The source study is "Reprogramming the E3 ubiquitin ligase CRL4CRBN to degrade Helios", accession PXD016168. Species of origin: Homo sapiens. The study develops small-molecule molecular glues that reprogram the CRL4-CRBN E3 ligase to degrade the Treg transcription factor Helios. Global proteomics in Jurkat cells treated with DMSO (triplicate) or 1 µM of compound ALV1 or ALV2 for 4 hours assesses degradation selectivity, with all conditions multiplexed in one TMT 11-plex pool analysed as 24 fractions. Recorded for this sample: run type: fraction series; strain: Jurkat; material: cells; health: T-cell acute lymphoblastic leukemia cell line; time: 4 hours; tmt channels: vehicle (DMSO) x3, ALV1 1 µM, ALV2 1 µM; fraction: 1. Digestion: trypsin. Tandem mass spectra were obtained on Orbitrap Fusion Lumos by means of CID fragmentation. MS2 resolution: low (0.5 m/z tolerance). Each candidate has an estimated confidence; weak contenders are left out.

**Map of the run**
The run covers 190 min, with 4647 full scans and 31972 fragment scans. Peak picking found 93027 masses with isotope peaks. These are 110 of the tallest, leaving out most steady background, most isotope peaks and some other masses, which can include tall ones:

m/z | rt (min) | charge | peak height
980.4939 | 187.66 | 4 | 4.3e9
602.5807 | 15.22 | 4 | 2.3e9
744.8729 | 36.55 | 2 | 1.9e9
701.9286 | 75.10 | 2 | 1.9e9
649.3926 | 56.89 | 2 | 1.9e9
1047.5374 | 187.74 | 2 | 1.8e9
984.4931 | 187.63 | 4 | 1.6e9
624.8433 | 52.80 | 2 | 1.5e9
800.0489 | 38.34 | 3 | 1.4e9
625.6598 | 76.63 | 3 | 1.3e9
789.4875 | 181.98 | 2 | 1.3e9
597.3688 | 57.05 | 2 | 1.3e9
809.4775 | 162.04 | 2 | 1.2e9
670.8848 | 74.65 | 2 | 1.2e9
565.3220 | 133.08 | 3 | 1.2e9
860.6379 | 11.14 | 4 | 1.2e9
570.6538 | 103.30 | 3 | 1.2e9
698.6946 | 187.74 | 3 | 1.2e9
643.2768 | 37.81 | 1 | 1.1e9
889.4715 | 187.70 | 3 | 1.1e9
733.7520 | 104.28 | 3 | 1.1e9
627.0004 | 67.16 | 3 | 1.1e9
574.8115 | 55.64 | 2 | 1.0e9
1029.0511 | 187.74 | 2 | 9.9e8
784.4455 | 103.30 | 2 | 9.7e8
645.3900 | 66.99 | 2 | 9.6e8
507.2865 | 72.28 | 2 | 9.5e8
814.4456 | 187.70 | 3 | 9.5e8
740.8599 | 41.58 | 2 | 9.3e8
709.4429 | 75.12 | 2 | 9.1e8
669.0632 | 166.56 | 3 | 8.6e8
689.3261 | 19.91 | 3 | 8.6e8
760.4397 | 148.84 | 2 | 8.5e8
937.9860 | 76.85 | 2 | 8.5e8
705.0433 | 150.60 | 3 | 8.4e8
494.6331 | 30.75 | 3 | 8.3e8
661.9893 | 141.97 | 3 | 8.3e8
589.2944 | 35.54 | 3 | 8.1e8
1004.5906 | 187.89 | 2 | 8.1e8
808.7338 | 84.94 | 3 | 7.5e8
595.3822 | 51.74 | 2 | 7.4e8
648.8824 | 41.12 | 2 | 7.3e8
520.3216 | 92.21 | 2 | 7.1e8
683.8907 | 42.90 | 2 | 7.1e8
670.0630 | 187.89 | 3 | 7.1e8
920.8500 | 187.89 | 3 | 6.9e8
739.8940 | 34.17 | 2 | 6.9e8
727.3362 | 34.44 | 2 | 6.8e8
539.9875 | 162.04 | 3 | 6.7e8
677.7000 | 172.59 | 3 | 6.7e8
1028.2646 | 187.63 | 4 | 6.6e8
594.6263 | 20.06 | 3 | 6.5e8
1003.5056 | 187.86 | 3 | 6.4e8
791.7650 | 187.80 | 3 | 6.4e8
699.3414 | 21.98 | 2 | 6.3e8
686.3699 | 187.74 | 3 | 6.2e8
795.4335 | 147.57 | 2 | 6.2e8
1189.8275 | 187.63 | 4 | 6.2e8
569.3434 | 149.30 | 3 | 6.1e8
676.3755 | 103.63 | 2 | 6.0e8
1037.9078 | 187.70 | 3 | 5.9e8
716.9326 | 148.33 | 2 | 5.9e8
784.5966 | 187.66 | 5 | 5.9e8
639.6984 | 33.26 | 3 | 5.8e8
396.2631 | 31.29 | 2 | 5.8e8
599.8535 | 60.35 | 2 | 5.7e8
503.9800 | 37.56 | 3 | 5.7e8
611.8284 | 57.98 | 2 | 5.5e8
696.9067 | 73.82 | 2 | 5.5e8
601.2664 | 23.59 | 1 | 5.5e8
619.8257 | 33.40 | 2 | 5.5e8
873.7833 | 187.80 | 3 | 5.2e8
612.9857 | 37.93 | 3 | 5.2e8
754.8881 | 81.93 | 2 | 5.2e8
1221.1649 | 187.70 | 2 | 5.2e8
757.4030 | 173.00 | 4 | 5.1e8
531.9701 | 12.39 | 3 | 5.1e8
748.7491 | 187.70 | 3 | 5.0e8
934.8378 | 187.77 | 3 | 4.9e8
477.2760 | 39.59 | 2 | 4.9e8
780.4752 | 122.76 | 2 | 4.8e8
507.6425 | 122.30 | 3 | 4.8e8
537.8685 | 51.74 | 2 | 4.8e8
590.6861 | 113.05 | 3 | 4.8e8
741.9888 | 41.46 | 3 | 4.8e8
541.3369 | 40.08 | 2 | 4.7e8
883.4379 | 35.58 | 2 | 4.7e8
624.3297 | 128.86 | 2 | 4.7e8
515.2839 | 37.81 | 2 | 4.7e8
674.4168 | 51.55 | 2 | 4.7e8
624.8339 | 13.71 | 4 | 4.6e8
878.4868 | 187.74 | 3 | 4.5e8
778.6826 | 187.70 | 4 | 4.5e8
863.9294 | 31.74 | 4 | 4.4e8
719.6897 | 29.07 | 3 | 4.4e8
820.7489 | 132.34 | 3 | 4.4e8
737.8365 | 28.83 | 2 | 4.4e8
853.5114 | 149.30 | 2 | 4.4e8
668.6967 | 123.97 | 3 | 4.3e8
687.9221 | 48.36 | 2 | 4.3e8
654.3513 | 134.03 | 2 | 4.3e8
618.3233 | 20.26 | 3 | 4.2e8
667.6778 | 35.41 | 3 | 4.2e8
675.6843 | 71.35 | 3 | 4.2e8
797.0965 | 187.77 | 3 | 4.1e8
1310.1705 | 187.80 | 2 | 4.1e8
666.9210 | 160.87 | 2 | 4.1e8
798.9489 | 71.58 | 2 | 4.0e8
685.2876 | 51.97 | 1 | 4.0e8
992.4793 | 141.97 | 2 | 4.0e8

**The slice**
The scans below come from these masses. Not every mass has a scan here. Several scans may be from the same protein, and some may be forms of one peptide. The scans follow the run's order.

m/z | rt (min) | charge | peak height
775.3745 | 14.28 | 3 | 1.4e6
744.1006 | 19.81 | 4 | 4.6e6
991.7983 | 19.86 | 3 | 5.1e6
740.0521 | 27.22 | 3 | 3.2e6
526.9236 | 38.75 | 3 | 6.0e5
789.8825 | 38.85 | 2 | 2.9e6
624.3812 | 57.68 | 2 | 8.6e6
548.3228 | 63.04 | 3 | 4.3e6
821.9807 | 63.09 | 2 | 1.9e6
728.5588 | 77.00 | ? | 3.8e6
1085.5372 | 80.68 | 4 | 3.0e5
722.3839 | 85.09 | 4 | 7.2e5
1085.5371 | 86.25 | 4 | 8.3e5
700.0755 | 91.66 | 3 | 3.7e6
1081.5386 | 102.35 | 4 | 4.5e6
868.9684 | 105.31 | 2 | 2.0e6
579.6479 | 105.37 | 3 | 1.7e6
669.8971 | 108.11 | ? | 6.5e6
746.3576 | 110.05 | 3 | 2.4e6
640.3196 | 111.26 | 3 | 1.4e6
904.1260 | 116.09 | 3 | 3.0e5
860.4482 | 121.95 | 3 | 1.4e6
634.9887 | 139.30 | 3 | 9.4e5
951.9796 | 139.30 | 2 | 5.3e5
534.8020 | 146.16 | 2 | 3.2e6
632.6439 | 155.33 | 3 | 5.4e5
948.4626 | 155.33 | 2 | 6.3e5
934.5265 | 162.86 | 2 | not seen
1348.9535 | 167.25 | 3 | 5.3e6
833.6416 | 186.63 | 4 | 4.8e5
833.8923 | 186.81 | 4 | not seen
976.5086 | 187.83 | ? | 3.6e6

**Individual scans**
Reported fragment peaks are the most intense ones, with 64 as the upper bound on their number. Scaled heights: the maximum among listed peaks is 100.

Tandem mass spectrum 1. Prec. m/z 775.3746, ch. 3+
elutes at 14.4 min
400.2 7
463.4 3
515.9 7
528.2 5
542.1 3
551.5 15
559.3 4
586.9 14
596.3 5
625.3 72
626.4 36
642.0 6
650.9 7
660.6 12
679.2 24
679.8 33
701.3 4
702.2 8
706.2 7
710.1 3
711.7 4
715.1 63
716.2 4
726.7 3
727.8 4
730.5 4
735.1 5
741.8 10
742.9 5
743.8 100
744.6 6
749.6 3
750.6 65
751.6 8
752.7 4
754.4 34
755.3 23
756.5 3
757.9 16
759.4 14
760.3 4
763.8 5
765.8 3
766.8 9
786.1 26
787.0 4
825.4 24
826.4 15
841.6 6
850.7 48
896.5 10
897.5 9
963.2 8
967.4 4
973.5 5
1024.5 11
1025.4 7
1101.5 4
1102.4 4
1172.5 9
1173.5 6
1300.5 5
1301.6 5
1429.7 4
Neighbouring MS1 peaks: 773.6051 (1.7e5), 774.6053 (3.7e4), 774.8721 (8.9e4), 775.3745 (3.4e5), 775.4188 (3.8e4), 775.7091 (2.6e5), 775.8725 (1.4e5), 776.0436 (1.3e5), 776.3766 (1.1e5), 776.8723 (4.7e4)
Fragment assignments:
  400.2 y(4)
  528.2 y(6) +GA
  625.3 y(7) +P
  754.4 y(8) +E
  825.4 y(9) +A
  896.5 y(10) +A
  967.4 y(11) +A
  1024.5 y(12) +G
  559.3 b(3) +[+229.1629]-AEE
  730.5 b(6) +GGG
  973.5 b(9) +GGE
  1101.5 b(11) +GA
  551.5 b(11)²⁺
  1172.5 b(12) +A
  586.9 b(12)²⁺
  1300.5 b(13) +Q
  650.9 b(13)²⁺
  679.2 b(14)²⁺ +G
  715.1 b(15)²⁺ +A
  750.6 b(16)²⁺ +A
  786.1 b(17)²⁺ +A
  850.7 b(18)²⁺ +E
  759.4 a(7)
  741.8 b(16)-H2O²⁺ or b(16)-NH3²⁺
  626.4 y(7) M+1
  1025.4 y(12) M+1
  1173.5 b(12) M+1
  1301.6 b(13) M+1
Candidates:
1) [+229.1629]-AEEGGGGGEGAAQGAAAEPGAGPAR: 0.99
From: TBC1 domain family member 2B (TBC1D2B, Q9UPU7)

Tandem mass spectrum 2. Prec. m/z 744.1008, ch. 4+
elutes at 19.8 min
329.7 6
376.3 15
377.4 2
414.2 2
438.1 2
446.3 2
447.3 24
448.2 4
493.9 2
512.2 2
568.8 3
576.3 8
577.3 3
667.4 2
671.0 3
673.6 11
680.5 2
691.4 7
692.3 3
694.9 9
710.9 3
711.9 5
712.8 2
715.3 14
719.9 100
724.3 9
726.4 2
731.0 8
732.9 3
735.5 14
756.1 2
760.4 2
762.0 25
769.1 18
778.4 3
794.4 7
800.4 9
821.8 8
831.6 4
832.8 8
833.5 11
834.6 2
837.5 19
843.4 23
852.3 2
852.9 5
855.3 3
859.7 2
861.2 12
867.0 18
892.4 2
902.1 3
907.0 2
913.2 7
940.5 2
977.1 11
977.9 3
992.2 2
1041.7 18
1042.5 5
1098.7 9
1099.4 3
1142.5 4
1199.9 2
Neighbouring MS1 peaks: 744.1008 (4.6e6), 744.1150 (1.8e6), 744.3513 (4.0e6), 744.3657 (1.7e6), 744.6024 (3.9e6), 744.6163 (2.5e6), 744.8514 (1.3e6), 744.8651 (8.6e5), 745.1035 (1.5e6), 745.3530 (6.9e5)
Fragment assignments:
  376.3 y(1) +K[+229.1629]
  447.3 y(2) +A
  576.3 y(3) +E
  691.4 y(4) +D
  778.4 y(5) +S
  892.4 y(6) +N
  832.8 b(13)²⁺
  977.1 b(15)²⁺ +C[+57.0215]Q
  1041.7 b(16)²⁺ +E
  1098.7 b(17)²⁺ +N
  769.1 y(11)²⁺ or b(12)²⁺
  377.4 y(1) M+1
  448.2 y(2) M+1
  577.3 y(3) M+1
  692.3 y(4) M+1
Candidates:
1) [+229.1629]-VEPETSSDEHPVQC[+57.0215]QENSDEAK[+229.1629]: 0.99
From: DNA-binding protein RFX7 (RFX7, Q2KHR2)

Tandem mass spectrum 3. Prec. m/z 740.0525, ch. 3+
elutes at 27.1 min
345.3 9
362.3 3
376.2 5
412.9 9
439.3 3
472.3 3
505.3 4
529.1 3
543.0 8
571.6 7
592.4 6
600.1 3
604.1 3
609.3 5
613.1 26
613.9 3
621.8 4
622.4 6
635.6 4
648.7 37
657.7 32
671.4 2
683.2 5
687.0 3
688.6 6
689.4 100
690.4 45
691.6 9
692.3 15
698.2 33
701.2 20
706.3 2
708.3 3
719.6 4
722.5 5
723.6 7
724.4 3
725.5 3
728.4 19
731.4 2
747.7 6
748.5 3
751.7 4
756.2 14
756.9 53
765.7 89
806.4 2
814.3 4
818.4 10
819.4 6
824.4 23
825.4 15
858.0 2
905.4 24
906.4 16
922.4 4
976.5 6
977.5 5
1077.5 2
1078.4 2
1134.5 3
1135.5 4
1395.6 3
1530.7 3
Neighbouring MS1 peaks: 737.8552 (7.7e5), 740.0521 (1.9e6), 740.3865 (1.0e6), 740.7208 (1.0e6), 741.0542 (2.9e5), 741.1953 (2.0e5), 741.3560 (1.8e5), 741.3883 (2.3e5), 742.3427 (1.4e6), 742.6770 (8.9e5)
Fragment assignments:
  376.2 y(1) +K[+229.1629]
  505.3 y(2) +E
  592.4 y(3) +S
  689.4 y(4) +P
  345.3 y(4)²⁺
  818.4 y(5) +E
  905.4 y(6) +S
  976.5 y(7) +A
  1077.5 y(8) +T
  1134.5 y(9) +G
  698.2 y(11)²⁺ +PY
  472.3 b(2) +[+229.1629]-EL
  609.3 b(3) +H
  362.3 b(4)²⁺ +N
  824.4 b(5) +T
  412.9 b(5)²⁺
  621.8 b(9)²⁺
  657.7 b(10)²⁺ +A
  701.2 b(11)²⁺ +S
  765.7 b(12)²⁺ +E
  671.4 y(4)-H2O
  706.3 b(4)-NH3
  806.4 b(5)-H2O
  613.1 b(9)-H2O²⁺
  756.2 b(12)-H2O²⁺
  692.3 b(11)-NH3²⁺ or b(11)-H2O²⁺
  690.4 y(4) M+1
  819.4 y(5) M+1
  825.4 b(5) M+1
  906.4 y(6) M+1
  977.5 y(7) M+1
Candidates:
1) [+229.1629]-ELHNTPYGTASEPSEK[+229.1629]: 0.99
From: BTB/POZ domain-containing protein KCTD5 (KCTD5, Q9NXV2)

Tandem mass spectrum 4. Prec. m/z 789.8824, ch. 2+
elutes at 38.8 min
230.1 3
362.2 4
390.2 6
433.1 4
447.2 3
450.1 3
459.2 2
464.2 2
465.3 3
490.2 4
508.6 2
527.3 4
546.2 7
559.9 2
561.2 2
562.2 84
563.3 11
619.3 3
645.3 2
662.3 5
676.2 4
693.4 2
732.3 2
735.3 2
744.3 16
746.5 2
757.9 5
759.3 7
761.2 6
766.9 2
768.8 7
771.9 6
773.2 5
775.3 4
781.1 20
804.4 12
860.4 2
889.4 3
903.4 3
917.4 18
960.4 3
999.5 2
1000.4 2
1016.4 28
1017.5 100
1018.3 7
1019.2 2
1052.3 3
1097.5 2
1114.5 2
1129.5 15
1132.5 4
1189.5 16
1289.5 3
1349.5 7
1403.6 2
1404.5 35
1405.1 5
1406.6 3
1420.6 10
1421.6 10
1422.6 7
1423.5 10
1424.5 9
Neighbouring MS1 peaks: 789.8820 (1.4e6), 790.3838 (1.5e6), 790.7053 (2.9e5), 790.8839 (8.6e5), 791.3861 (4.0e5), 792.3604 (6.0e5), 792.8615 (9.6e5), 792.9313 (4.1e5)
Fragment assignments:
  450.1 y(3) +C[+57.0215]DR
  563.3 y(4) +L
  662.3 y(5) +V
  775.3 y(6) +L
  903.4 y(7) +Q
  960.4 y(8) +G
  1017.5 y(9) +G
  1132.5 y(10) +D
  1189.5 y(11) +G
  390.2 b(1) +[+229.1629]-C[+57.0215]
  447.2 b(2) +G
  562.2 b(3) +D
  619.3 b(4) +G
  676.2 b(5) +G
  804.4 b(6) +Q
  917.4 b(7) +L
  1016.4 b(8) +V
  1129.5 b(9) +L
  1289.5 b(10) +C[+57.0215]
  1404.5 b(11) +D
  433.1 y(3)-NH3
  546.2 y(4)-NH3
  645.3 y(5)-NH3
  1114.5 y(10)-H2O
  362.2 a(1)
  889.4 a(7)
  781.1 p-H2O²⁺
  1018.3 y(9) M+1
Candidates:
1) [+229.1629]-C[+57.0215]GDGGQLVLC[+57.0215]DR: 0.99
From: Histone-lysine N-methyltransferase NSD2 (NSD2, O96028)

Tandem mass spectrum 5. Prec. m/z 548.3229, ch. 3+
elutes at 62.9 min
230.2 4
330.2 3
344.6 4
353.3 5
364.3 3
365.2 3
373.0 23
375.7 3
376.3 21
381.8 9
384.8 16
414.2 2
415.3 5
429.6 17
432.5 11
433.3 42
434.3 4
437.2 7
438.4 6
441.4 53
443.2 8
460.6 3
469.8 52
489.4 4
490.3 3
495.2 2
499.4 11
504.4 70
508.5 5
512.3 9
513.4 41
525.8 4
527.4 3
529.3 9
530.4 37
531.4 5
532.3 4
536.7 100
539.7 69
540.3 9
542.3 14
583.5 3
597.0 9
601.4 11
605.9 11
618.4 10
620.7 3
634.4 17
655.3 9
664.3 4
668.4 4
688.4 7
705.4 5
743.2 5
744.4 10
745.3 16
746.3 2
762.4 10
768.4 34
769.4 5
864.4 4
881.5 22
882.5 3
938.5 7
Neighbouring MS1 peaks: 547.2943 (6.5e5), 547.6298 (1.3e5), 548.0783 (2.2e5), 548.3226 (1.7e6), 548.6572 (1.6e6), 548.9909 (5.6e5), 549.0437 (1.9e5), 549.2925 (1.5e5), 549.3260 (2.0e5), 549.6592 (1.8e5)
Fragment assignments:
  376.3 y(1) +K[+229.1629]
  433.3 y(2) +G
  618.4 y(4) +AN
  705.4 y(5) +S
  353.3 y(5)²⁺
  762.4 y(6) +G
  381.8 y(6)²⁺
  655.3 b(4)
  768.4 b(5) +I
  384.8 b(5)²⁺
  881.5 b(6) +L
  441.4 b(6)²⁺
  938.5 b(7) +G
  469.8 b(7)²⁺
  513.4 b(8)²⁺ +S
  605.9 b(10)²⁺ +AN
  415.3 y(2)-H2O
  529.3 y(3)-H2O
  601.4 y(4)-NH3
  688.4 y(5)-NH3
  373.0 y(6)-H2O²⁺
  432.5 b(6)-H2O²⁺
  504.4 b(8)-H2O²⁺
  597.0 b(10)-H2O²⁺
  330.2 a(1)
  634.4 b(11)²⁺ or y(11)-H2O²⁺
  542.3 p-H2O³⁺
  434.3 y(2) M+1
  769.4 b(5) M+1
  882.5 b(6) M+1
Candidates:
1) [+229.1629]-QAPEILGSANGK[+229.1629]: 0.99
From: Histone-lysine N-methyltransferase NSD2 (NSD2, O96028)

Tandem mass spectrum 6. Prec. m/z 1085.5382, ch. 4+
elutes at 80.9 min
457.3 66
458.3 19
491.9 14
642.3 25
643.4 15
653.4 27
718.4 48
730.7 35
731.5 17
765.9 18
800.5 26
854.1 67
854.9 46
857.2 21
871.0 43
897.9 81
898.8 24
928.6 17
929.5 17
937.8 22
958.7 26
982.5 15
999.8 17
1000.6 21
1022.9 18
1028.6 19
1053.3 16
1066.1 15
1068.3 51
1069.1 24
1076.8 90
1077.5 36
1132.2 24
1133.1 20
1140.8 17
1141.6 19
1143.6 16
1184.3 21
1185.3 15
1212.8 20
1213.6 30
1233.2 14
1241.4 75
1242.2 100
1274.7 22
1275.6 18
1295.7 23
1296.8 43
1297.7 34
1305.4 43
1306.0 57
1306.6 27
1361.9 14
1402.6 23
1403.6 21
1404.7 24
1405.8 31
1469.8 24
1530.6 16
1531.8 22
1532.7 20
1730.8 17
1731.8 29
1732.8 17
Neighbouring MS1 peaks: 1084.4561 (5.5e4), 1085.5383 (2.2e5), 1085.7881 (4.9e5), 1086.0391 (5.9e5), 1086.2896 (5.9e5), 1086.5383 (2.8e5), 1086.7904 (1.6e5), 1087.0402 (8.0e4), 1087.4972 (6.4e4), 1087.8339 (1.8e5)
Fragment assignments:
  642.3 y(3) +HEK[+229.1629]
  982.5 y(6) +PQD
  491.9 y(6)²⁺
  854.1 y(13)²⁺
  1076.8 y(18)²⁺
  1140.8 y(19)²⁺ +Q
  1184.3 y(20)²⁺ +S
  1212.8 y(21)²⁺ +G
  1241.4 y(22)²⁺ +G
  1305.4 y(23)²⁺ +Q
  1361.9 y(24)²⁺ +I
  457.3 b(2) +[+229.1629]-QV
  653.4 b(4) +PV
  800.5 b(5) +M[+15.9949]
  928.6 b(6) +Q
  1143.6 b(9) +GTG
  1274.7 b(10) +M
  1402.6 b(11) +Q
  1530.6 b(13) +GA
  1730.8 b(15) +SI
  958.7 b(17)²⁺ +QG
  458.3 b(2) M+1
  1275.6 b(10) M+1
  1403.6 b(11) M+1
Candidates:
1) [+229.1629]-QVPVM[+15.9949]QGTGMQGASIQGGSQPGGFSPGQNQVTPQDHEK[+229.1629]: 0.95
From: Cleavage stimulation factor subunit 2 (CSTF2, P33240)

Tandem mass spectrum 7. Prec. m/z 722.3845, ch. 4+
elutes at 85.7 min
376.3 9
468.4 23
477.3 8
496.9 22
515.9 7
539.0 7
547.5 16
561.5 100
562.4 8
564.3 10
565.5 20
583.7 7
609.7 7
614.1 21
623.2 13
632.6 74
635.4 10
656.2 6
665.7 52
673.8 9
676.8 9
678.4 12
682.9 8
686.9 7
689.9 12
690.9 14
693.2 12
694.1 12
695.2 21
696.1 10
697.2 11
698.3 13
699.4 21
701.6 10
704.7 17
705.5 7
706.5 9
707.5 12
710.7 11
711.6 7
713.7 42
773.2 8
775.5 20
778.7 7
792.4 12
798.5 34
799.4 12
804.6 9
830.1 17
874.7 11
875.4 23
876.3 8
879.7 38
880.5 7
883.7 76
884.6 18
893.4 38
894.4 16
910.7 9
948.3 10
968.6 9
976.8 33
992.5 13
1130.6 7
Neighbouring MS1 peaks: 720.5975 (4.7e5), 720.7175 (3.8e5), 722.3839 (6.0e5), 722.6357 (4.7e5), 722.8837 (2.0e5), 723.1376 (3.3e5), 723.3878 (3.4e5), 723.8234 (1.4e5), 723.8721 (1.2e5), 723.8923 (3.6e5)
Fragment assignments:
  376.3 y(1) +K[+229.1629]
  477.3 y(2) +T
  564.3 y(3) +S
  678.4 y(4) +N
  792.4 y(5) +N
  893.4 y(6) +T
  565.5 y(8)²⁺ +HV
  778.7 y(12)²⁺
  883.7 y(14)²⁺ +PL
  976.8 y(16)²⁺ +GE
  697.2 y(17)³⁺ +H
  635.4 b(3) +[+229.1629]-ELY
  798.5 b(4) +Y
  468.4 b(5)²⁺ +H
  561.5 b(7)²⁺ +GE
  609.7 b(8)²⁺ +P
  773.2 b(11)²⁺ +LNV
  830.1 b(12)²⁺ +N
  879.7 b(13)²⁺ +V
  665.7 b(15)³⁺ +HV
  496.9 b(6)²⁺ or y(7)²⁺
  632.6 y(15)³⁺ or b(14)³⁺
  948.3 y(15)²⁺ or b(14)²⁺
  992.5 y(7) or b(6)
  799.4 b(4) M+1
  894.4 y(6) M+1
Candidates:
1) [+229.1629]-ELYYHGEPLNVNVHVTNNSTK[+229.1629]: 0.99
From: Beta-arrestin-2 (ARRB2, P32121)

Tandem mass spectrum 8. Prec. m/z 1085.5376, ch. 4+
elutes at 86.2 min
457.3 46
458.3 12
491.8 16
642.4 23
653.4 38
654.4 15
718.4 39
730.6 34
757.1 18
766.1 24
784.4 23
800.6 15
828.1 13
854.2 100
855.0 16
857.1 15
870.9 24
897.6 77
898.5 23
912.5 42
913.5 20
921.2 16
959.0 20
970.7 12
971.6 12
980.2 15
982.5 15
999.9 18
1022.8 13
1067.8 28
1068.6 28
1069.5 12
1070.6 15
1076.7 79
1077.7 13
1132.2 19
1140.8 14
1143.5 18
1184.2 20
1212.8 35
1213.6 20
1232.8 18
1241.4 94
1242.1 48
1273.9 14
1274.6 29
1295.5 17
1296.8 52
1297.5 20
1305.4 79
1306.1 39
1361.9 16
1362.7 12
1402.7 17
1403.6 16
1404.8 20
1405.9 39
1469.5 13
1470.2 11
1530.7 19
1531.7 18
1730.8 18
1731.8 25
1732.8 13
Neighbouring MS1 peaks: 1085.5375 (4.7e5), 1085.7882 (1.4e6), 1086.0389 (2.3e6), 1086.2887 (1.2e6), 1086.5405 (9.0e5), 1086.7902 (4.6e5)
The same precursor as scan 6, but 5 min later. A modification may sit on another residue here, which would move the fragments between the two sites. Recurring here: scan 6's y(13)²⁺, y(18)²⁺, y(19)²⁺, y(20)²⁺, y(21)²⁺, y(22)²⁺, y(23)²⁺ and y(24)²⁺.
Fragment assignments:
  642.4 y(3) +HEK[+229.1629]
  982.5 y(6) +PQD
  491.8 y(6)²⁺
  854.2 y(13)²⁺
  897.6 y(14)²⁺ +S
  1076.7 y(18)²⁺
  1140.8 y(19)²⁺ +Q
  1184.2 y(20)²⁺ +S
  1212.8 y(21)²⁺ +G
  1241.4 y(22)²⁺ +G
  828.1 y(22)³⁺
  1305.4 y(23)²⁺ +Q
  1361.9 y(24)²⁺ +I
  1469.5 y(27)²⁺ +GAS
  1022.8 y(28)³⁺ +Q
  457.3 b(2) +[+229.1629]-QV
  653.4 b(4) +PV
  784.4 b(5) +M
  912.5 b(6) +Q
  1070.6 b(8) +GT
  1274.6 b(10) +GM[+15.9949]
  1402.7 b(11) +Q
  730.6 b(12)²⁺ +G
  1530.7 b(13) +A
  766.1 b(13)²⁺
  1730.8 b(15) +SI
  1273.9 b(24)²⁺
  1143.5 y(32)³⁺ or b(21)²⁺
  458.3 b(2) M+1
  654.4 b(4) M+1
  913.5 b(6) M+1
  1403.6 b(11) M+1
  1531.7 b(13) M+1
Candidates:
1) [+229.1629]-QVPVMQGTGM[+15.9949]QGASIQGGSQPGGFSPGQNQVTPQDHEK[+229.1629]: 0.60
2) [+229.1629]-QVPVM[+15.9949]QGTGMQGASIQGGSQPGGFSPGQNQVTPQDHEK[+229.1629]: 0.40
From: Cleavage stimulation factor subunit 2 (CSTF2, P33240)

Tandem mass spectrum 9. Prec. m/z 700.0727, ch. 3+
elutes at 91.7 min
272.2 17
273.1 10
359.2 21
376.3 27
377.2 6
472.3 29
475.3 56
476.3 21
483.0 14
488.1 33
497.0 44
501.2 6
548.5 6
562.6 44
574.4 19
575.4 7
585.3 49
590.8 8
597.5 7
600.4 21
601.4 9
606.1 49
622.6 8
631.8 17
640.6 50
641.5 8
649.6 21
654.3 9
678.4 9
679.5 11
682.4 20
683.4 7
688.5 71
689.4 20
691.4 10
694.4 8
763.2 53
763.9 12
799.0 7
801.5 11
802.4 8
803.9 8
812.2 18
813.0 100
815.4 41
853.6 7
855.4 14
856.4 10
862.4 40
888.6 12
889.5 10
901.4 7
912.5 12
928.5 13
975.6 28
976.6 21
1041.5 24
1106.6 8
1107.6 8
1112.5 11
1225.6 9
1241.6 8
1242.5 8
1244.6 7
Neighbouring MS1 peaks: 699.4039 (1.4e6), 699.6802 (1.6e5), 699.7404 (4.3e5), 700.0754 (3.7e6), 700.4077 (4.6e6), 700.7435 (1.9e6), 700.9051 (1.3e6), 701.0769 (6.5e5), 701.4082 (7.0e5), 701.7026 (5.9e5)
Fragment assignments:
  376.3 y(1) +K[+229.1629]
  475.3 y(2) +V
  574.4 y(3) +V
  688.5 y(4) +N
  801.5 y(5) +L
  888.6 y(6) +S
  975.6 y(7) +S
  1106.6 y(8) +M
  622.6 y(9)²⁺ +H
  501.2 b(3) +[+229.1629]-TAV
  600.4 b(4) +V
  855.4 b(7) +PAS
  497.0 b(8)²⁺ +H
  562.6 b(9)²⁺ +M
  606.1 b(10)²⁺ +S
  649.6 b(11)²⁺ +S
  763.2 b(13)²⁺ +LN
  862.4 b(15)²⁺ +VV
  1225.6 y(9)-H2O
  679.5 b(5)-H2O
  640.6 b(11)-H2O²⁺
  694.4 p-H2O³⁺
  377.2 y(1) M+1
  476.3 y(2) M+1
  575.4 y(3) M+1
  601.4 b(4) M+1
  689.4 y(4) M+1
  856.4 b(7) M+1
  976.6 y(7) M+1
Candidates:
1) [+229.1629]-TAVVPASHMSSLNVVK[+229.1629]: 0.99
From: DNA-binding protein RFX7 (RFX7, Q2KHR2)

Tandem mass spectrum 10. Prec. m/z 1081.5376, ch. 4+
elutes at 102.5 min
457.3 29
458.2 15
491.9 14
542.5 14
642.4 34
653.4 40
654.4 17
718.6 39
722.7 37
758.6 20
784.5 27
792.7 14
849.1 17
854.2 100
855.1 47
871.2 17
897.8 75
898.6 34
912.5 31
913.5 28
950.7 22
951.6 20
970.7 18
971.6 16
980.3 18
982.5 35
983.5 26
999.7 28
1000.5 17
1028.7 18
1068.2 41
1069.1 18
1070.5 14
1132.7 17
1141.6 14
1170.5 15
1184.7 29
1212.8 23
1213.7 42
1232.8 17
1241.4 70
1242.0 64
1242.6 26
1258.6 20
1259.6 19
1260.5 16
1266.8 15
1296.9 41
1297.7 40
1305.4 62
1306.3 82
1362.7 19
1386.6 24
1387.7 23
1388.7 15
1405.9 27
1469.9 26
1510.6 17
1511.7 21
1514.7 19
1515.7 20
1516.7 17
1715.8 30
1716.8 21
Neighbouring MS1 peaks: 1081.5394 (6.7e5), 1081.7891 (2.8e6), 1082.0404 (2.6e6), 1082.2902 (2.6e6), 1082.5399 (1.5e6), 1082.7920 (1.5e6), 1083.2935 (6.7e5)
Against scan 6, this peptide measures about 16.00 Da lighter. Shared peaks include scan 6's b(4), y(3), y(6), y(6)²⁺, y(13)²⁺, y(21)²⁺, y(22)²⁺ and y(23)²⁺. Moved by the same mass: that scan's b(5) to 784.5, b(6) to 912.5, b(10) to 1258.6, b(13) to 1514.7.
Fragment assignments:
  642.4 y(3) +HEK[+229.1629]
  982.5 y(6) +PQD
  491.9 y(6)²⁺
  542.5 y(7)²⁺ +T
  854.2 y(13)²⁺
  999.7 y(16)²⁺ +GFS
  1212.8 y(21)²⁺
  1241.4 y(22)²⁺ +G
  1305.4 y(23)²⁺ +Q
  457.3 b(2) +[+229.1629]-QV
  653.4 b(4) +PV
  784.5 b(5) +M
  912.5 b(6) +Q
  1070.5 b(8) +GT
  1258.6 b(10) +GM
  1514.7 b(13) +QGA
  1386.6 b(11) or b(27)²⁺
  654.4 b(4) M+1
  983.5 y(6) M+1
  1259.6 b(10) M+1
  1515.7 b(13) M+1
Candidates:
1) [+229.1629]-QVPVMQGTGMQGASIQGGSQPGGFSPGQNQVTPQDHEK[+229.1629]: 0.90
From: Cleavage stimulation factor subunit 2 (CSTF2, P33240)

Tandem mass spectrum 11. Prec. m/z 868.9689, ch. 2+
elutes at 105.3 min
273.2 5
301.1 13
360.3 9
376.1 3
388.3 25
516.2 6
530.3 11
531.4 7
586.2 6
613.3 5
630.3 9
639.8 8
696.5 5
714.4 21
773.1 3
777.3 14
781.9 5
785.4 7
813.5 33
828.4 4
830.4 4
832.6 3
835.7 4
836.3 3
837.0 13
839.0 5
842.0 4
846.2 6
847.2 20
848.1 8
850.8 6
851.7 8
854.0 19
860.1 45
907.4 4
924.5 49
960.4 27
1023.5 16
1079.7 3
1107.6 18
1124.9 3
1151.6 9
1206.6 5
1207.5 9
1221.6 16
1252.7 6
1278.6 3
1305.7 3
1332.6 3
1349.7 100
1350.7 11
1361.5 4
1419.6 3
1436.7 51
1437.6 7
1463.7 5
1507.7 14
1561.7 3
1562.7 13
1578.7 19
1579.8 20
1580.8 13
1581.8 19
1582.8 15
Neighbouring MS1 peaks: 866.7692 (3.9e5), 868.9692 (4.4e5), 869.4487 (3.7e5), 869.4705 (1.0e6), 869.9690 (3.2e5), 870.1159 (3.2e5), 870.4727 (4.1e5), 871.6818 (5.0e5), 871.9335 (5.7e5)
Fragment assignments:
  516.2 y(5)
  630.3 y(6) +N
  777.3 y(7) +F
  924.5 y(8) +F
  1023.5 y(9) +V
  1151.6 y(10) +Q
  1252.7 y(11) +T
  1349.7 y(12) +P
  1436.7 y(13) +S
  301.1 b(1) +[+229.1629]-A
  586.2 b(4) +SPT
  714.4 b(5) +Q
  813.5 b(6) +V
  960.4 b(7) +F
  1107.6 b(8) +F
  1221.6 b(9) +N
  1278.6 b(10) +G
  1463.7 b(12) +AN
  1562.7 b(13) +V
  613.3 y(6)-NH3
  907.4 y(8)-NH3
  1419.6 y(13)-NH3
  696.5 b(5)-H2O
  273.2 a(1)
  360.3 a(2)
  785.4 a(6)
  1079.7 a(8)
  388.3 b(2) or y(3)
  860.1 p-H2O²⁺
  1350.7 y(12) M+1
  1437.6 y(13) M+1
Candidates:
1) [+229.1629]-ASPTQVFFNGANVR: 0.99
From: ATP synthase F(1) complex subunit delta, mitochondrial (ATP5F1D, P30049)

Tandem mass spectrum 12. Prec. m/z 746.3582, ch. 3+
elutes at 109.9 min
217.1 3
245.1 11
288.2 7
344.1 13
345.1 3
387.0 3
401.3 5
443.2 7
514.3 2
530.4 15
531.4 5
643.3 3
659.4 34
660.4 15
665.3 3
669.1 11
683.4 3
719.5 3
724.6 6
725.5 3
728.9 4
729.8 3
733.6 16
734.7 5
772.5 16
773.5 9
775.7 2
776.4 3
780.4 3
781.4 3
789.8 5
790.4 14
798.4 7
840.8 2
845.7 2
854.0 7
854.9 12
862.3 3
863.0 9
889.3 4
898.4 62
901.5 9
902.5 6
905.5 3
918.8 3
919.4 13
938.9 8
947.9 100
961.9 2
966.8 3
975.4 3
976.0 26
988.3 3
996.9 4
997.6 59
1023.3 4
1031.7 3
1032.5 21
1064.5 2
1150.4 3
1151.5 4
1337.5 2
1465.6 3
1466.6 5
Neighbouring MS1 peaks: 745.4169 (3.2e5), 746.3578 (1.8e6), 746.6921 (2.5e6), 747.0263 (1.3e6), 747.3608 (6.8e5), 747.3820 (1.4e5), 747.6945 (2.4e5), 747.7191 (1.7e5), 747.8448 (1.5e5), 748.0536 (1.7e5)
Fragment assignments:
  288.2 y(2) +LR
  401.3 y(3) +L
  530.4 y(4) +E
  659.4 y(5) +E
  772.5 y(6) +I
  901.5 y(7) +E
  862.3 y(15)²⁺
  898.4 y(16)²⁺ +A
  947.9 y(17)²⁺ +V
  245.1 b(2) +DE
  344.1 b(3) +V
  443.2 b(4) +V
  514.3 b(5) +A
  643.3 b(6) +E
  780.4 b(7) +H
  1150.4 b(11)
  669.1 b(13)²⁺ +GE
  1465.6 b(14) +E
  733.6 b(14)²⁺
  789.8 b(15)²⁺ +I
  217.1 a(2)
  531.4 y(4) M+1
  660.4 y(5) M+1
  773.5 y(6) M+1
  902.5 y(7) M+1
Candidates:
1) DEVVAEHPDASGEEIEELLR: 0.99
From: Histone-lysine N-methyltransferase NSD2 (NSD2, O96028)

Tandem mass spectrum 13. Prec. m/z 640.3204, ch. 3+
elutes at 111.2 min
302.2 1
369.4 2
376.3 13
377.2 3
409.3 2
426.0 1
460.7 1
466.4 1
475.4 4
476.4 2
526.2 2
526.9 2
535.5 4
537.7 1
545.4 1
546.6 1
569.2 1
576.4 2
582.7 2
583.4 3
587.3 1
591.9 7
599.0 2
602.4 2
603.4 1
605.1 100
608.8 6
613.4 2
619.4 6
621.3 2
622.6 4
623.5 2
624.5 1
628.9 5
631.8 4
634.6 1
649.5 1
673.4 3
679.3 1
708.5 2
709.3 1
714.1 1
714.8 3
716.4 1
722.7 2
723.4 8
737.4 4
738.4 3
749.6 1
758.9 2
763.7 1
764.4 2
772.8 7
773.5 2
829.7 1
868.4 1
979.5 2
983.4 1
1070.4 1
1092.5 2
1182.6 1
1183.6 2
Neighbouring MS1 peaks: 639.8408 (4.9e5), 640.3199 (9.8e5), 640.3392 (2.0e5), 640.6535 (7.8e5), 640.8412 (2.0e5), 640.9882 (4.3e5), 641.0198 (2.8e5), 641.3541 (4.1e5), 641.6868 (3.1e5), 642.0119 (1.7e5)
Fragment assignments:
  376.3 y(1) +K[+229.1629]
  475.4 y(2) +V
  737.4 y(4) +DM[+15.9949]
  369.4 y(4)²⁺
  708.5 b(3) +[+229.1629]-WEY
  535.5 b(6)²⁺ +C[+57.0215]NS
  591.9 b(7)²⁺ +L
  377.2 y(1) M+1
  476.4 y(2) M+1
  709.3 b(3) M+1
Candidates:
1) [+229.1629]-WEYC[+57.0215]NSLDM[+15.9949]VK[+229.1629]: 0.99
From: TBC1 domain family member 2B (TBC1D2B, Q9UPU7)

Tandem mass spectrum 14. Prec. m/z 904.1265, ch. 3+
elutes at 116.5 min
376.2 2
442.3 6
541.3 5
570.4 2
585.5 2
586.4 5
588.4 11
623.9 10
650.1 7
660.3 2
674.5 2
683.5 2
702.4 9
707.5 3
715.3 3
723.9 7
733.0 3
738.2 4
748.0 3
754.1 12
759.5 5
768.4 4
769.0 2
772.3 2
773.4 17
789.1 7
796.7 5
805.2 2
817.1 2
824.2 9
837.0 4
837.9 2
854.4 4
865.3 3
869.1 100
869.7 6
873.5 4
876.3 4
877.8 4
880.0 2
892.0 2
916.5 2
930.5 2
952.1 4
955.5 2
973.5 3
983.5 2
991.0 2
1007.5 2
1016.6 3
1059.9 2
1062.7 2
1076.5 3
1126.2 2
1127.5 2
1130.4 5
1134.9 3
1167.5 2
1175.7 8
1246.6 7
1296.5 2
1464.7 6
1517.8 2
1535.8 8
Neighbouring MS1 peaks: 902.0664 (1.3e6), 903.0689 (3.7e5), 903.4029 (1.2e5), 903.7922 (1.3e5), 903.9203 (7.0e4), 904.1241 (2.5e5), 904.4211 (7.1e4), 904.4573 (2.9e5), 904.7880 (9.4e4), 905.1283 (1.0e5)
Fragment assignments:
  442.3 y(4)
  623.9 y(12)²⁺
  869.1 y(17)²⁺
  916.5 b(7)
  1167.5 b(10) +GPP
  1464.7 b(13) +PTV
  733.0 b(13)²⁺
  1535.8 b(14) +A
  768.4 b(14)²⁺
  674.5 b(12)-H2O²⁺
  759.5 b(14)-H2O²⁺
  588.4 a(4) or y(11)²⁺
Candidates:
1) [+229.1629]-LSEGEGNGPPPTVAPSS[+79.9663]PSVVPVAR: 0.80
2) [+229.1629]-LSEGEGNGPPPTVAPS[+79.9663]SPSVVPVAR: 0.15
From: TBC1 domain family member 2B (TBC1D2B, Q9UPU7)

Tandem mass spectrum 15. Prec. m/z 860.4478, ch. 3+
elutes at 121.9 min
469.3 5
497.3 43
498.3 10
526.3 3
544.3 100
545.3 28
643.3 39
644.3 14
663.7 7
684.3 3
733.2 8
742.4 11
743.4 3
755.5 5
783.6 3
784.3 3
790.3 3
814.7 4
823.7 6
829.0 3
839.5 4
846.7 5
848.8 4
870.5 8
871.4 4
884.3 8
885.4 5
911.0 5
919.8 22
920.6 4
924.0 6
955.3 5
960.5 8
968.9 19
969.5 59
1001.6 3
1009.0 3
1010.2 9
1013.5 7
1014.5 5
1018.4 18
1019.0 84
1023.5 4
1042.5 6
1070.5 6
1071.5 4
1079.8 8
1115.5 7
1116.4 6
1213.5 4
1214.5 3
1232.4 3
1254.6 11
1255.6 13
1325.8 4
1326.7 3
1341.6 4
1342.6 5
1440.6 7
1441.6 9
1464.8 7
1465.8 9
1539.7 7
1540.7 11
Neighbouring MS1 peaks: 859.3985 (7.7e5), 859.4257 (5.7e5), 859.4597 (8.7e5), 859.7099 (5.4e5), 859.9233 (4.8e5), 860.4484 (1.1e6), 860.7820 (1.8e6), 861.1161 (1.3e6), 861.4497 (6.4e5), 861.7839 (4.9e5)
Fragment assignments:
  544.3 y(5)
  643.3 y(6) +V
  742.4 y(7) +V
  870.5 y(9) +GA
  1001.6 y(10) +M
  1115.5 y(11) +N
  1325.8 y(13) +PI
  755.5 y(15)²⁺ +PS
  497.3 b(3) +[+229.1629]-GPI
  1013.5 b(8)
  1070.5 b(9) +G
  1254.6 b(11) +PS
  1464.8 b(13) +PI
  884.3 b(16)²⁺ +NMG
  919.8 b(17)²⁺ +A
  968.9 b(18)²⁺ +V
  1019.0 b(19)²⁺ +V
  526.3 y(5)-H2O
  469.3 a(3)
  498.3 b(3) M+1
  545.3 y(5) M+1
  644.3 y(6) M+1
  743.4 y(7) M+1
  871.4 y(9) M+1
  1014.5 b(8) M+1
  1071.5 b(9) M+1
  1116.4 y(11) M+1
  1326.7 y(13) M+1
Candidates:
1) [+229.1629]-GPIPSGM[+15.9949]QGPSPINMGAVVPQGSR: 0.90
From: Cleavage stimulation factor subunit 2 (CSTF2, P33240)

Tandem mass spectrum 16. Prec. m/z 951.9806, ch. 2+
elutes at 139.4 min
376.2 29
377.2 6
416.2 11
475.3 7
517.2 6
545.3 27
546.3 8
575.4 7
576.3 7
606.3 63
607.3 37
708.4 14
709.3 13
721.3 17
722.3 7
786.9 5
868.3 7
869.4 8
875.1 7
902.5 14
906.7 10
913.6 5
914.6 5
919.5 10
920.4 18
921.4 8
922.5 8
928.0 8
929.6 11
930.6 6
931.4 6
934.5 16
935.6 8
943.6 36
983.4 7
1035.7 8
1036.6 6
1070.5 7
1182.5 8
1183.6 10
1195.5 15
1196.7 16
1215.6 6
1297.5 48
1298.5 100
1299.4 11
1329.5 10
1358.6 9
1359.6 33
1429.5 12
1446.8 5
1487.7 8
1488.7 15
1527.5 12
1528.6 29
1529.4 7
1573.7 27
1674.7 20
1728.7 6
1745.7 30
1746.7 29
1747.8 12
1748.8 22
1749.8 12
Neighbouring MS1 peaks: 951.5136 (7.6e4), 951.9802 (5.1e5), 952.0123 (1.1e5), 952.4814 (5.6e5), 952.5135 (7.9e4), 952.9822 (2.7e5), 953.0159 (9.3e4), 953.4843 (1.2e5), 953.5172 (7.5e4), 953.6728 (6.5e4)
Against scan 13, this peptide measures about 15.99 Da lighter. Recurring here: that scan's b(3), y(1) and y(2). Shifted by that mass: that scan's y(4) to 721.3.
Fragment assignments:
  376.2 y(1) +K[+229.1629]
  475.3 y(2) +V
  606.3 y(3) +M
  721.3 y(4) +D
  1035.7 y(7) +NSL
  1195.5 y(8) +C[+57.0215]
  1358.6 y(9) +Y
  1487.7 y(10) +E
  416.2 b(1) +[+229.1629]-W
  545.3 b(2) +E
  708.4 b(3) +Y
  868.3 b(4) +C[+57.0215]
  1182.5 b(7) +NSL
  1297.5 b(8) +D
  1527.5 b(10) +MV
  517.2 a(2)
  377.2 y(1) M+1
  546.3 b(2) M+1
  722.3 y(4) M+1
  1036.6 y(7) M+1
Candidates:
1) [+229.1629]-WEYC[+57.0215]NSLDMVK[+229.1629]: 0.99
From: TBC1 domain family member 2B (TBC1D2B, Q9UPU7)

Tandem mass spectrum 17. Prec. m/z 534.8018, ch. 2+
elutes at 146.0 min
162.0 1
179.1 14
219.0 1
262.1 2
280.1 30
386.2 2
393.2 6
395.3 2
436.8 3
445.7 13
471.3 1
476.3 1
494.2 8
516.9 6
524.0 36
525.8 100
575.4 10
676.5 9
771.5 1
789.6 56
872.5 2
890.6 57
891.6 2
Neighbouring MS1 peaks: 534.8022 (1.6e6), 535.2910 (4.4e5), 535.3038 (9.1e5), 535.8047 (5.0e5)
Fragment assignments:
  179.1 y(1) +C[+57.0215]
  280.1 y(2) +T
  393.2 y(3) +L
  494.2 y(4) +T
  575.4 b(3) +[+229.1629]-VFV
  676.5 b(4) +T
  789.6 b(5) +L
  890.6 b(6) +T
  262.1 y(2)-H2O
  872.5 b(6)-H2O
  525.8 p-H2O²⁺
  891.6 b(6) M+1
Candidates:
1) [+229.1629]-VFVTLTC[+57.0215]: 0.99
From: Beta-arrestin-2 (ARRB2, P32121)

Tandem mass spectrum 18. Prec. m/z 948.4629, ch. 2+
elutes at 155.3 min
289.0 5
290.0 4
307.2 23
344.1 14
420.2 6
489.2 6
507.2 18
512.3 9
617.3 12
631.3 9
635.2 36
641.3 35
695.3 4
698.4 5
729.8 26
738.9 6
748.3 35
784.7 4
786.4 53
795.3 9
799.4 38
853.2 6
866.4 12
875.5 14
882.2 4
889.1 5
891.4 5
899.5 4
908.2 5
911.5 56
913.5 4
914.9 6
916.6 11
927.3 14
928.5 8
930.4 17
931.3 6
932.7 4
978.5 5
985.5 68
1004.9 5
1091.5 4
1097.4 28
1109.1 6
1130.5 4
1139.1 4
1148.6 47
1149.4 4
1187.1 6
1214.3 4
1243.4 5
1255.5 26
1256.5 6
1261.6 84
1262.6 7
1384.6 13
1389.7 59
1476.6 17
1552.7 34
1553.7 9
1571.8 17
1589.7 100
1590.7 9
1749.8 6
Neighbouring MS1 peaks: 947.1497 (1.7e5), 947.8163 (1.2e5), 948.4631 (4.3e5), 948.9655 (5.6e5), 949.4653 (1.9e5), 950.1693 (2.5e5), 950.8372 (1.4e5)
Fragment assignments:
  307.2 y(2) +C[+57.0215]Q
  420.2 y(3) +L
  507.2 y(4) +S
  635.2 y(5) +Q
  748.3 y(6) +I
  911.5 y(7) +Y
  1097.4 y(8) +W
  1255.5 y(10) +GT
  1384.6 y(11) +E
  1552.7 y(13) +PA
  344.1 b(1) +[+229.1629]-N
  512.3 b(3) +PA
  641.3 b(4) +E
  698.4 b(5) +G
  799.4 b(6) +T
  985.5 b(7) +W
  1148.6 b(8) +Y
  1261.6 b(9) +I
  1389.7 b(10) +Q
  1476.6 b(11) +S
  1589.7 b(12) +L
  1749.8 b(13) +C[+57.0215]
  289.0 y(2)-H2O
  489.2 y(4)-H2O
  617.3 y(5)-H2O
  1130.5 b(8)-H2O
  1571.8 b(12)-H2O
  1149.4 b(8) M+1
  1256.5 y(10) M+1
  1262.6 b(9) M+1
  1553.7 y(13) M+1
  1590.7 b(12) M+1
Candidates:
1) [+229.1629]-NPAEGTWYIQSLC[+57.0215]Q: 0.99
From: Caspase-8 (CASP8, Q14790)

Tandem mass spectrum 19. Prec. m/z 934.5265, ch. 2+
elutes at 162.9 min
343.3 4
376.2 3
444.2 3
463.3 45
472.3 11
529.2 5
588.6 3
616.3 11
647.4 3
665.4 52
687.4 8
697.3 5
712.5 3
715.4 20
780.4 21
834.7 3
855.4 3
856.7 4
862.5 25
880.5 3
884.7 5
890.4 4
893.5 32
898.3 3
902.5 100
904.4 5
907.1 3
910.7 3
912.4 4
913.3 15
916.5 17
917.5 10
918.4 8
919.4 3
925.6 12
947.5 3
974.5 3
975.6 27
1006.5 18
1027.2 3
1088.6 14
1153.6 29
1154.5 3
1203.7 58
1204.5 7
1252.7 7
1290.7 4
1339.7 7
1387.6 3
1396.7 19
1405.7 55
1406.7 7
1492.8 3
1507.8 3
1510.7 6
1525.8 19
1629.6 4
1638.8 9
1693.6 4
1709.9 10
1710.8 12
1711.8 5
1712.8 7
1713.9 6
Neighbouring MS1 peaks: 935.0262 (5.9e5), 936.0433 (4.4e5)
Fragment assignments:
  376.2 y(1) +K[+229.1629]
  463.3 y(2) +S
  665.4 y(4) +SD
  780.4 y(5) +D
  893.5 y(6) +L
  1006.5 y(7) +L
  1153.6 y(8) +F
  1252.7 y(9) +V
  1339.7 y(10) +S
  1396.7 y(11) +G
  1525.8 y(12) +E
  343.3 b(1) +[+229.1629]-L
  472.3 b(2) +E
  529.2 b(3) +G
  616.3 b(4) +S
  715.4 b(5) +V
  862.5 b(6) +F
  975.6 b(7) +L
  1088.6 b(8) +L
  1203.7 b(9) +D
  1290.7 b(10) +S
  1405.7 b(11) +D
  1492.8 b(12) +S
  647.4 y(4)-H2O
  1507.8 y(12)-H2O
  697.3 b(5)-H2O
  1387.6 b(11)-H2O
  444.2 a(2)
  687.4 a(5)
  947.5 a(7)
  925.6 p-H2O²⁺
  1154.5 y(8) M+1
  1204.5 b(9) M+1
  1406.7 b(11) M+1
Candidates:
1) [+229.1629]-LEGSVFLLDSDSK[+229.1629]: 0.99
From: DNA-binding protein RFX7 (RFX7, Q2KHR2)

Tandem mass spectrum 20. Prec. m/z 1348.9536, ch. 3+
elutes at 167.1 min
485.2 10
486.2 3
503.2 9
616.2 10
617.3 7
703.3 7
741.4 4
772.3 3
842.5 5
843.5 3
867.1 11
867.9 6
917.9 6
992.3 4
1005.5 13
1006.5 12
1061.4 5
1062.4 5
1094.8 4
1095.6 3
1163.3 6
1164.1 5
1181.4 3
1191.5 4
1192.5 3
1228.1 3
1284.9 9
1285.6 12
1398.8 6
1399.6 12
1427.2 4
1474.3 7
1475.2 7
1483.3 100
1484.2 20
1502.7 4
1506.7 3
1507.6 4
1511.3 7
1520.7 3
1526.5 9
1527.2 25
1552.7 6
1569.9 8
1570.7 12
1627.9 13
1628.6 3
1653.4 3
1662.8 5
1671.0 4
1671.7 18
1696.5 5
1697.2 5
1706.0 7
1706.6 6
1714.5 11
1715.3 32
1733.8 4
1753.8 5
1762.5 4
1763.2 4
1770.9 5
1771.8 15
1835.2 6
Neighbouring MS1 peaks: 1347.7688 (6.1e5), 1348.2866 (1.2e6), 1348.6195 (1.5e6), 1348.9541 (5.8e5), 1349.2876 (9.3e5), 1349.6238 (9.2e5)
Fragment assignments: nothing assigned
Candidates: unidentified

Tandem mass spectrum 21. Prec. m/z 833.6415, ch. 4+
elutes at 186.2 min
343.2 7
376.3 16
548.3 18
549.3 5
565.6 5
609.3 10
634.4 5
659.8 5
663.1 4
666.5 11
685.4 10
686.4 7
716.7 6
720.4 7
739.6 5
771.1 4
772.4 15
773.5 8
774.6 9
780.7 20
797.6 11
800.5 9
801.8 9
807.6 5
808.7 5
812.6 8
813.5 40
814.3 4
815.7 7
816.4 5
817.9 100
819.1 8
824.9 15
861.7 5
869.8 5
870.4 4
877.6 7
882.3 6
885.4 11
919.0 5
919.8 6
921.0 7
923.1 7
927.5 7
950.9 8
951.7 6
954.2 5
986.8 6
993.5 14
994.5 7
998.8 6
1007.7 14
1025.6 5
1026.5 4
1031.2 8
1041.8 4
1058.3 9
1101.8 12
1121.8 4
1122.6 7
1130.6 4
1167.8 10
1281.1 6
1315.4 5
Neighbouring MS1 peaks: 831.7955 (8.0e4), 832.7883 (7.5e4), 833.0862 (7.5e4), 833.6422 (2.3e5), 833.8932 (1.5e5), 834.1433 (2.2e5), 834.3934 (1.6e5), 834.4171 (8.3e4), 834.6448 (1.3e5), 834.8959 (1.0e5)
Fragment assignments:
  376.3 y(1) +K[+229.1629]
  548.3 y(3) +GD
  685.4 y(4) +H
  772.4 y(5) +S
  885.4 y(6) +L
  659.8 y(9)²⁺ +C[+57.0215]C[+57.0215]I
  927.5 y(13)²⁺
  1058.3 y(15)²⁺ +NM[+15.9949]
  1101.8 y(16)²⁺ +S
  780.7 y(17)³⁺ +H
  634.4 b(3) +[+229.1629]-IYQ
  993.5 b(6) +LMD
  1130.6 b(7) +H
  609.3 b(8)²⁺ +S
  666.5 b(9)²⁺ +N
  797.6 b(11)²⁺ +M[+15.9949]D
  950.9 b(13)²⁺ +C[+57.0215]F
  1007.7 b(14)²⁺ +I
  1167.8 b(16)²⁺ +C[+57.0215]C[+57.0215]
  549.3 y(3) M+1
  773.5 y(5) M+1
  994.5 b(6) M+1
Candidates:
1) [+229.1629]-IYQLMDHSNM[+15.9949]DC[+57.0215]FIC[+57.0215]C[+57.0215]ILSHGDK[+229.1629]: 0.99
From: Caspase-8 (CASP8, Q14790)

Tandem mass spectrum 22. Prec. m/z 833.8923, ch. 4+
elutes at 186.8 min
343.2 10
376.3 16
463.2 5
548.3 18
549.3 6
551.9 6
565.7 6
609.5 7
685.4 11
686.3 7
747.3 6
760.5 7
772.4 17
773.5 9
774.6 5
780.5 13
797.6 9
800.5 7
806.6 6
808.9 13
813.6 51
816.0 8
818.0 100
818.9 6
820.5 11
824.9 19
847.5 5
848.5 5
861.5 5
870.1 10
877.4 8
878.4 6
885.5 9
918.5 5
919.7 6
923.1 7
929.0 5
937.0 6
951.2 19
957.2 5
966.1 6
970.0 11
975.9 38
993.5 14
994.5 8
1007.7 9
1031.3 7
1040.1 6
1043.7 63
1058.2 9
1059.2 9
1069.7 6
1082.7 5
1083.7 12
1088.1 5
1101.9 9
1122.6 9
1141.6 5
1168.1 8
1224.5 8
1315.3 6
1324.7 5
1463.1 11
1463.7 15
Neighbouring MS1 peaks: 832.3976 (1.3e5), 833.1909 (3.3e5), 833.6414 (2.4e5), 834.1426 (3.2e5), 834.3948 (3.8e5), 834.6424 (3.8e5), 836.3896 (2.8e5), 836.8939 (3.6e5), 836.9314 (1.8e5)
Fragment assignments:
  376.3 y(1) +K[+229.1629]
  548.3 y(3) +GD
  685.4 y(4) +H
  772.4 y(5) +S
  885.5 y(6) +L
  870.1 y(12)²⁺
  1058.2 y(15)²⁺ +NM[+15.9949]D
  1101.9 y(16)²⁺ +S
  780.5 y(17)³⁺ +H
  343.2 b(1) +[+229.1629]-I
  747.3 b(4) +YQL
  993.5 b(6) +MD
  565.7 b(7)²⁺ +H
  609.5 b(8)²⁺ +S
  797.6 b(11)²⁺ +NM[+15.9949]D
  877.4 b(12)²⁺ +C[+57.0215]
  951.2 b(13)²⁺ +F
  1007.7 b(14)²⁺ +I
  1224.5 b(17)²⁺ +C[+57.0215]C[+57.0215]I
  1141.6 y(8)-NH3
  918.5 y(13)-H2O²⁺
  549.3 y(3) M+1
  773.5 y(5) M+1
  994.5 b(6) M+1
Candidates:
1) [+229.1629]-IYQLMDHSNM[+15.9949]DC[+57.0215]FIC[+57.0215]C[+57.0215]ILSHGDK[+229.1629] picked at isotope +1: 0.80
2) [+229.1629]-IYQLMDHSN[+0.9840]M[+15.9949]DC[+57.0215]FIC[+57.0215]C[+57.0215]ILSHGDK[+229.1629]: 0.20
From: Caspase-8 (CASP8, Q14790)

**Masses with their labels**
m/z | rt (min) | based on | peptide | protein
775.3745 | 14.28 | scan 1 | [+229.1629]-AEEGGGGGEGAAQGAAAEPGAGPAR | TBC1D2B
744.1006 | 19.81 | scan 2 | [+229.1629]-VEPETSSDEHPVQC[+57.0215]QENSDEAK[+229.1629] | RFX7
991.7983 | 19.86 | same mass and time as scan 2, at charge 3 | [+229.1629]-VEPETSSDEHPVQC[+57.0215]QENSDEAK[+229.1629] | RFX7
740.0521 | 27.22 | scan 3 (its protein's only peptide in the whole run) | [+229.1629]-ELHNTPYGTASEPSEK[+229.1629] | KCTD5 (rests on one peptide)
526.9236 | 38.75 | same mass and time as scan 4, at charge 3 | [+229.1629]-C[+57.0215]GDGGQLVLC[+57.0215]DR | NSD2
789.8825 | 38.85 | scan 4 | [+229.1629]-C[+57.0215]GDGGQLVLC[+57.0215]DR | NSD2
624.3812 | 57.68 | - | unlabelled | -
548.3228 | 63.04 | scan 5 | [+229.1629]-QAPEILGSANGK[+229.1629] | NSD2
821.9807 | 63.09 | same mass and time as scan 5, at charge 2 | [+229.1629]-QAPEILGSANGK[+229.1629] | NSD2
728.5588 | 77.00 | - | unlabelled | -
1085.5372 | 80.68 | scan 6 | [+229.1629]-QVPVM[+15.9949]QGTGMQGASIQGGSQPGGFSPGQNQVTPQDHEK[+229.1629] | CSTF2
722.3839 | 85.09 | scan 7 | [+229.1629]-ELYYHGEPLNVNVHVTNNSTK[+229.1629] | ARRB2
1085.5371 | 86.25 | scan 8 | [+229.1629]-QVPVMQGTGM[+15.9949]QGASIQGGSQPGGFSPGQNQVTPQDHEK[+229.1629] (site uncertain) | CSTF2
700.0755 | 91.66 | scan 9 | [+229.1629]-TAVVPASHMSSLNVVK[+229.1629] | RFX7
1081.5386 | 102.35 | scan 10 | [+229.1629]-QVPVMQGTGMQGASIQGGSQPGGFSPGQNQVTPQDHEK[+229.1629] | CSTF2
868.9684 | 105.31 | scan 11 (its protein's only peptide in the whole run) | [+229.1629]-ASPTQVFFNGANVR | ATP5F1D (rests on one peptide)
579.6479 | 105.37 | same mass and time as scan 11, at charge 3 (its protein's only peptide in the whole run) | [+229.1629]-ASPTQVFFNGANVR | ATP5F1D (rests on one peptide)
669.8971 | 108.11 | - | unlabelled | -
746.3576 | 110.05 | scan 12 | DEVVAEHPDASGEEIEELLR | NSD2
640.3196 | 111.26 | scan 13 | [+229.1629]-WEYC[+57.0215]NSLDM[+15.9949]VK[+229.1629] | TBC1D2B
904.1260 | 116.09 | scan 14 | [+229.1629]-LSEGEGNGPPPTVAPSS[+79.9663]PSVVPVAR (site uncertain) | TBC1D2B
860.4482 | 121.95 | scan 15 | [+229.1629]-GPIPSGM[+15.9949]QGPSPINMGAVVPQGSR | CSTF2
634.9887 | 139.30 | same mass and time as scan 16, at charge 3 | [+229.1629]-WEYC[+57.0215]NSLDMVK[+229.1629] | TBC1D2B
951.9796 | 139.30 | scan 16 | [+229.1629]-WEYC[+57.0215]NSLDMVK[+229.1629] | TBC1D2B
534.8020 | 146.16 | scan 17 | [+229.1629]-VFVTLTC[+57.0215] | ARRB2
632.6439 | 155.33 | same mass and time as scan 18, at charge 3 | [+229.1629]-NPAEGTWYIQSLC[+57.0215]Q | CASP8
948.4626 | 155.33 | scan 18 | [+229.1629]-NPAEGTWYIQSLC[+57.0215]Q | CASP8
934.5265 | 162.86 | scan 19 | [+229.1629]-LEGSVFLLDSDSK[+229.1629] | RFX7
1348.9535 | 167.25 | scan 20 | unlabelled | -
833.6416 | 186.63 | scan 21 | [+229.1629]-IYQLMDHSNM[+15.9949]DC[+57.0215]FIC[+57.0215]C[+57.0215]ILSHGDK[+229.1629] | CASP8
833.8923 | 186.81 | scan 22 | [+229.1629]-IYQLMDHSNM[+15.9949]DC[+57.0215]FIC[+57.0215]C[+57.0215]ILSHGDK[+229.1629] picked at isotope +1 (uncertain) | CASP8
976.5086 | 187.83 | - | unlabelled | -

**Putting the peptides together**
- Scans 1, 13, 14 and 16: 3 peptides of TBC1 domain family member 2B (TBC1D2B, Q9UPU7). These scans cover residues 8-32, 139-149 and 457-481 of its 963 residues.
- Scans 2, 9 and 19: 3 peptides of DNA-binding protein RFX7 (RFX7, Q2KHR2). These scans cover residues 459-474, 539-560 and 760-772 of its 1460 residues.
- Scans 4, 5 and 12: 3 peptides of Histone-lysine N-methyltransferase NSD2 (NSD2, O96028). These scans cover residues 23-34, 469-488 and 1245-1256 of its 1365 residues.
- Scans 6, 8, 10 and 15: 2 peptides of Cleavage stimulation factor subunit 2 (CSTF2, P33240). These scans cover residues 476-537 of its 577 residues.
- Scans 7 and 17: 2 peptides of Beta-arrestin-2 (ARRB2, P32121). These scans cover residues 54-60 and 207-227 of its 409 residues.
- Scans 18, 21 and 22: 2 peptides of Caspase-8 (CASP8, Q14790). These scans cover residues 298-320 and 414-427 of its 479 residues.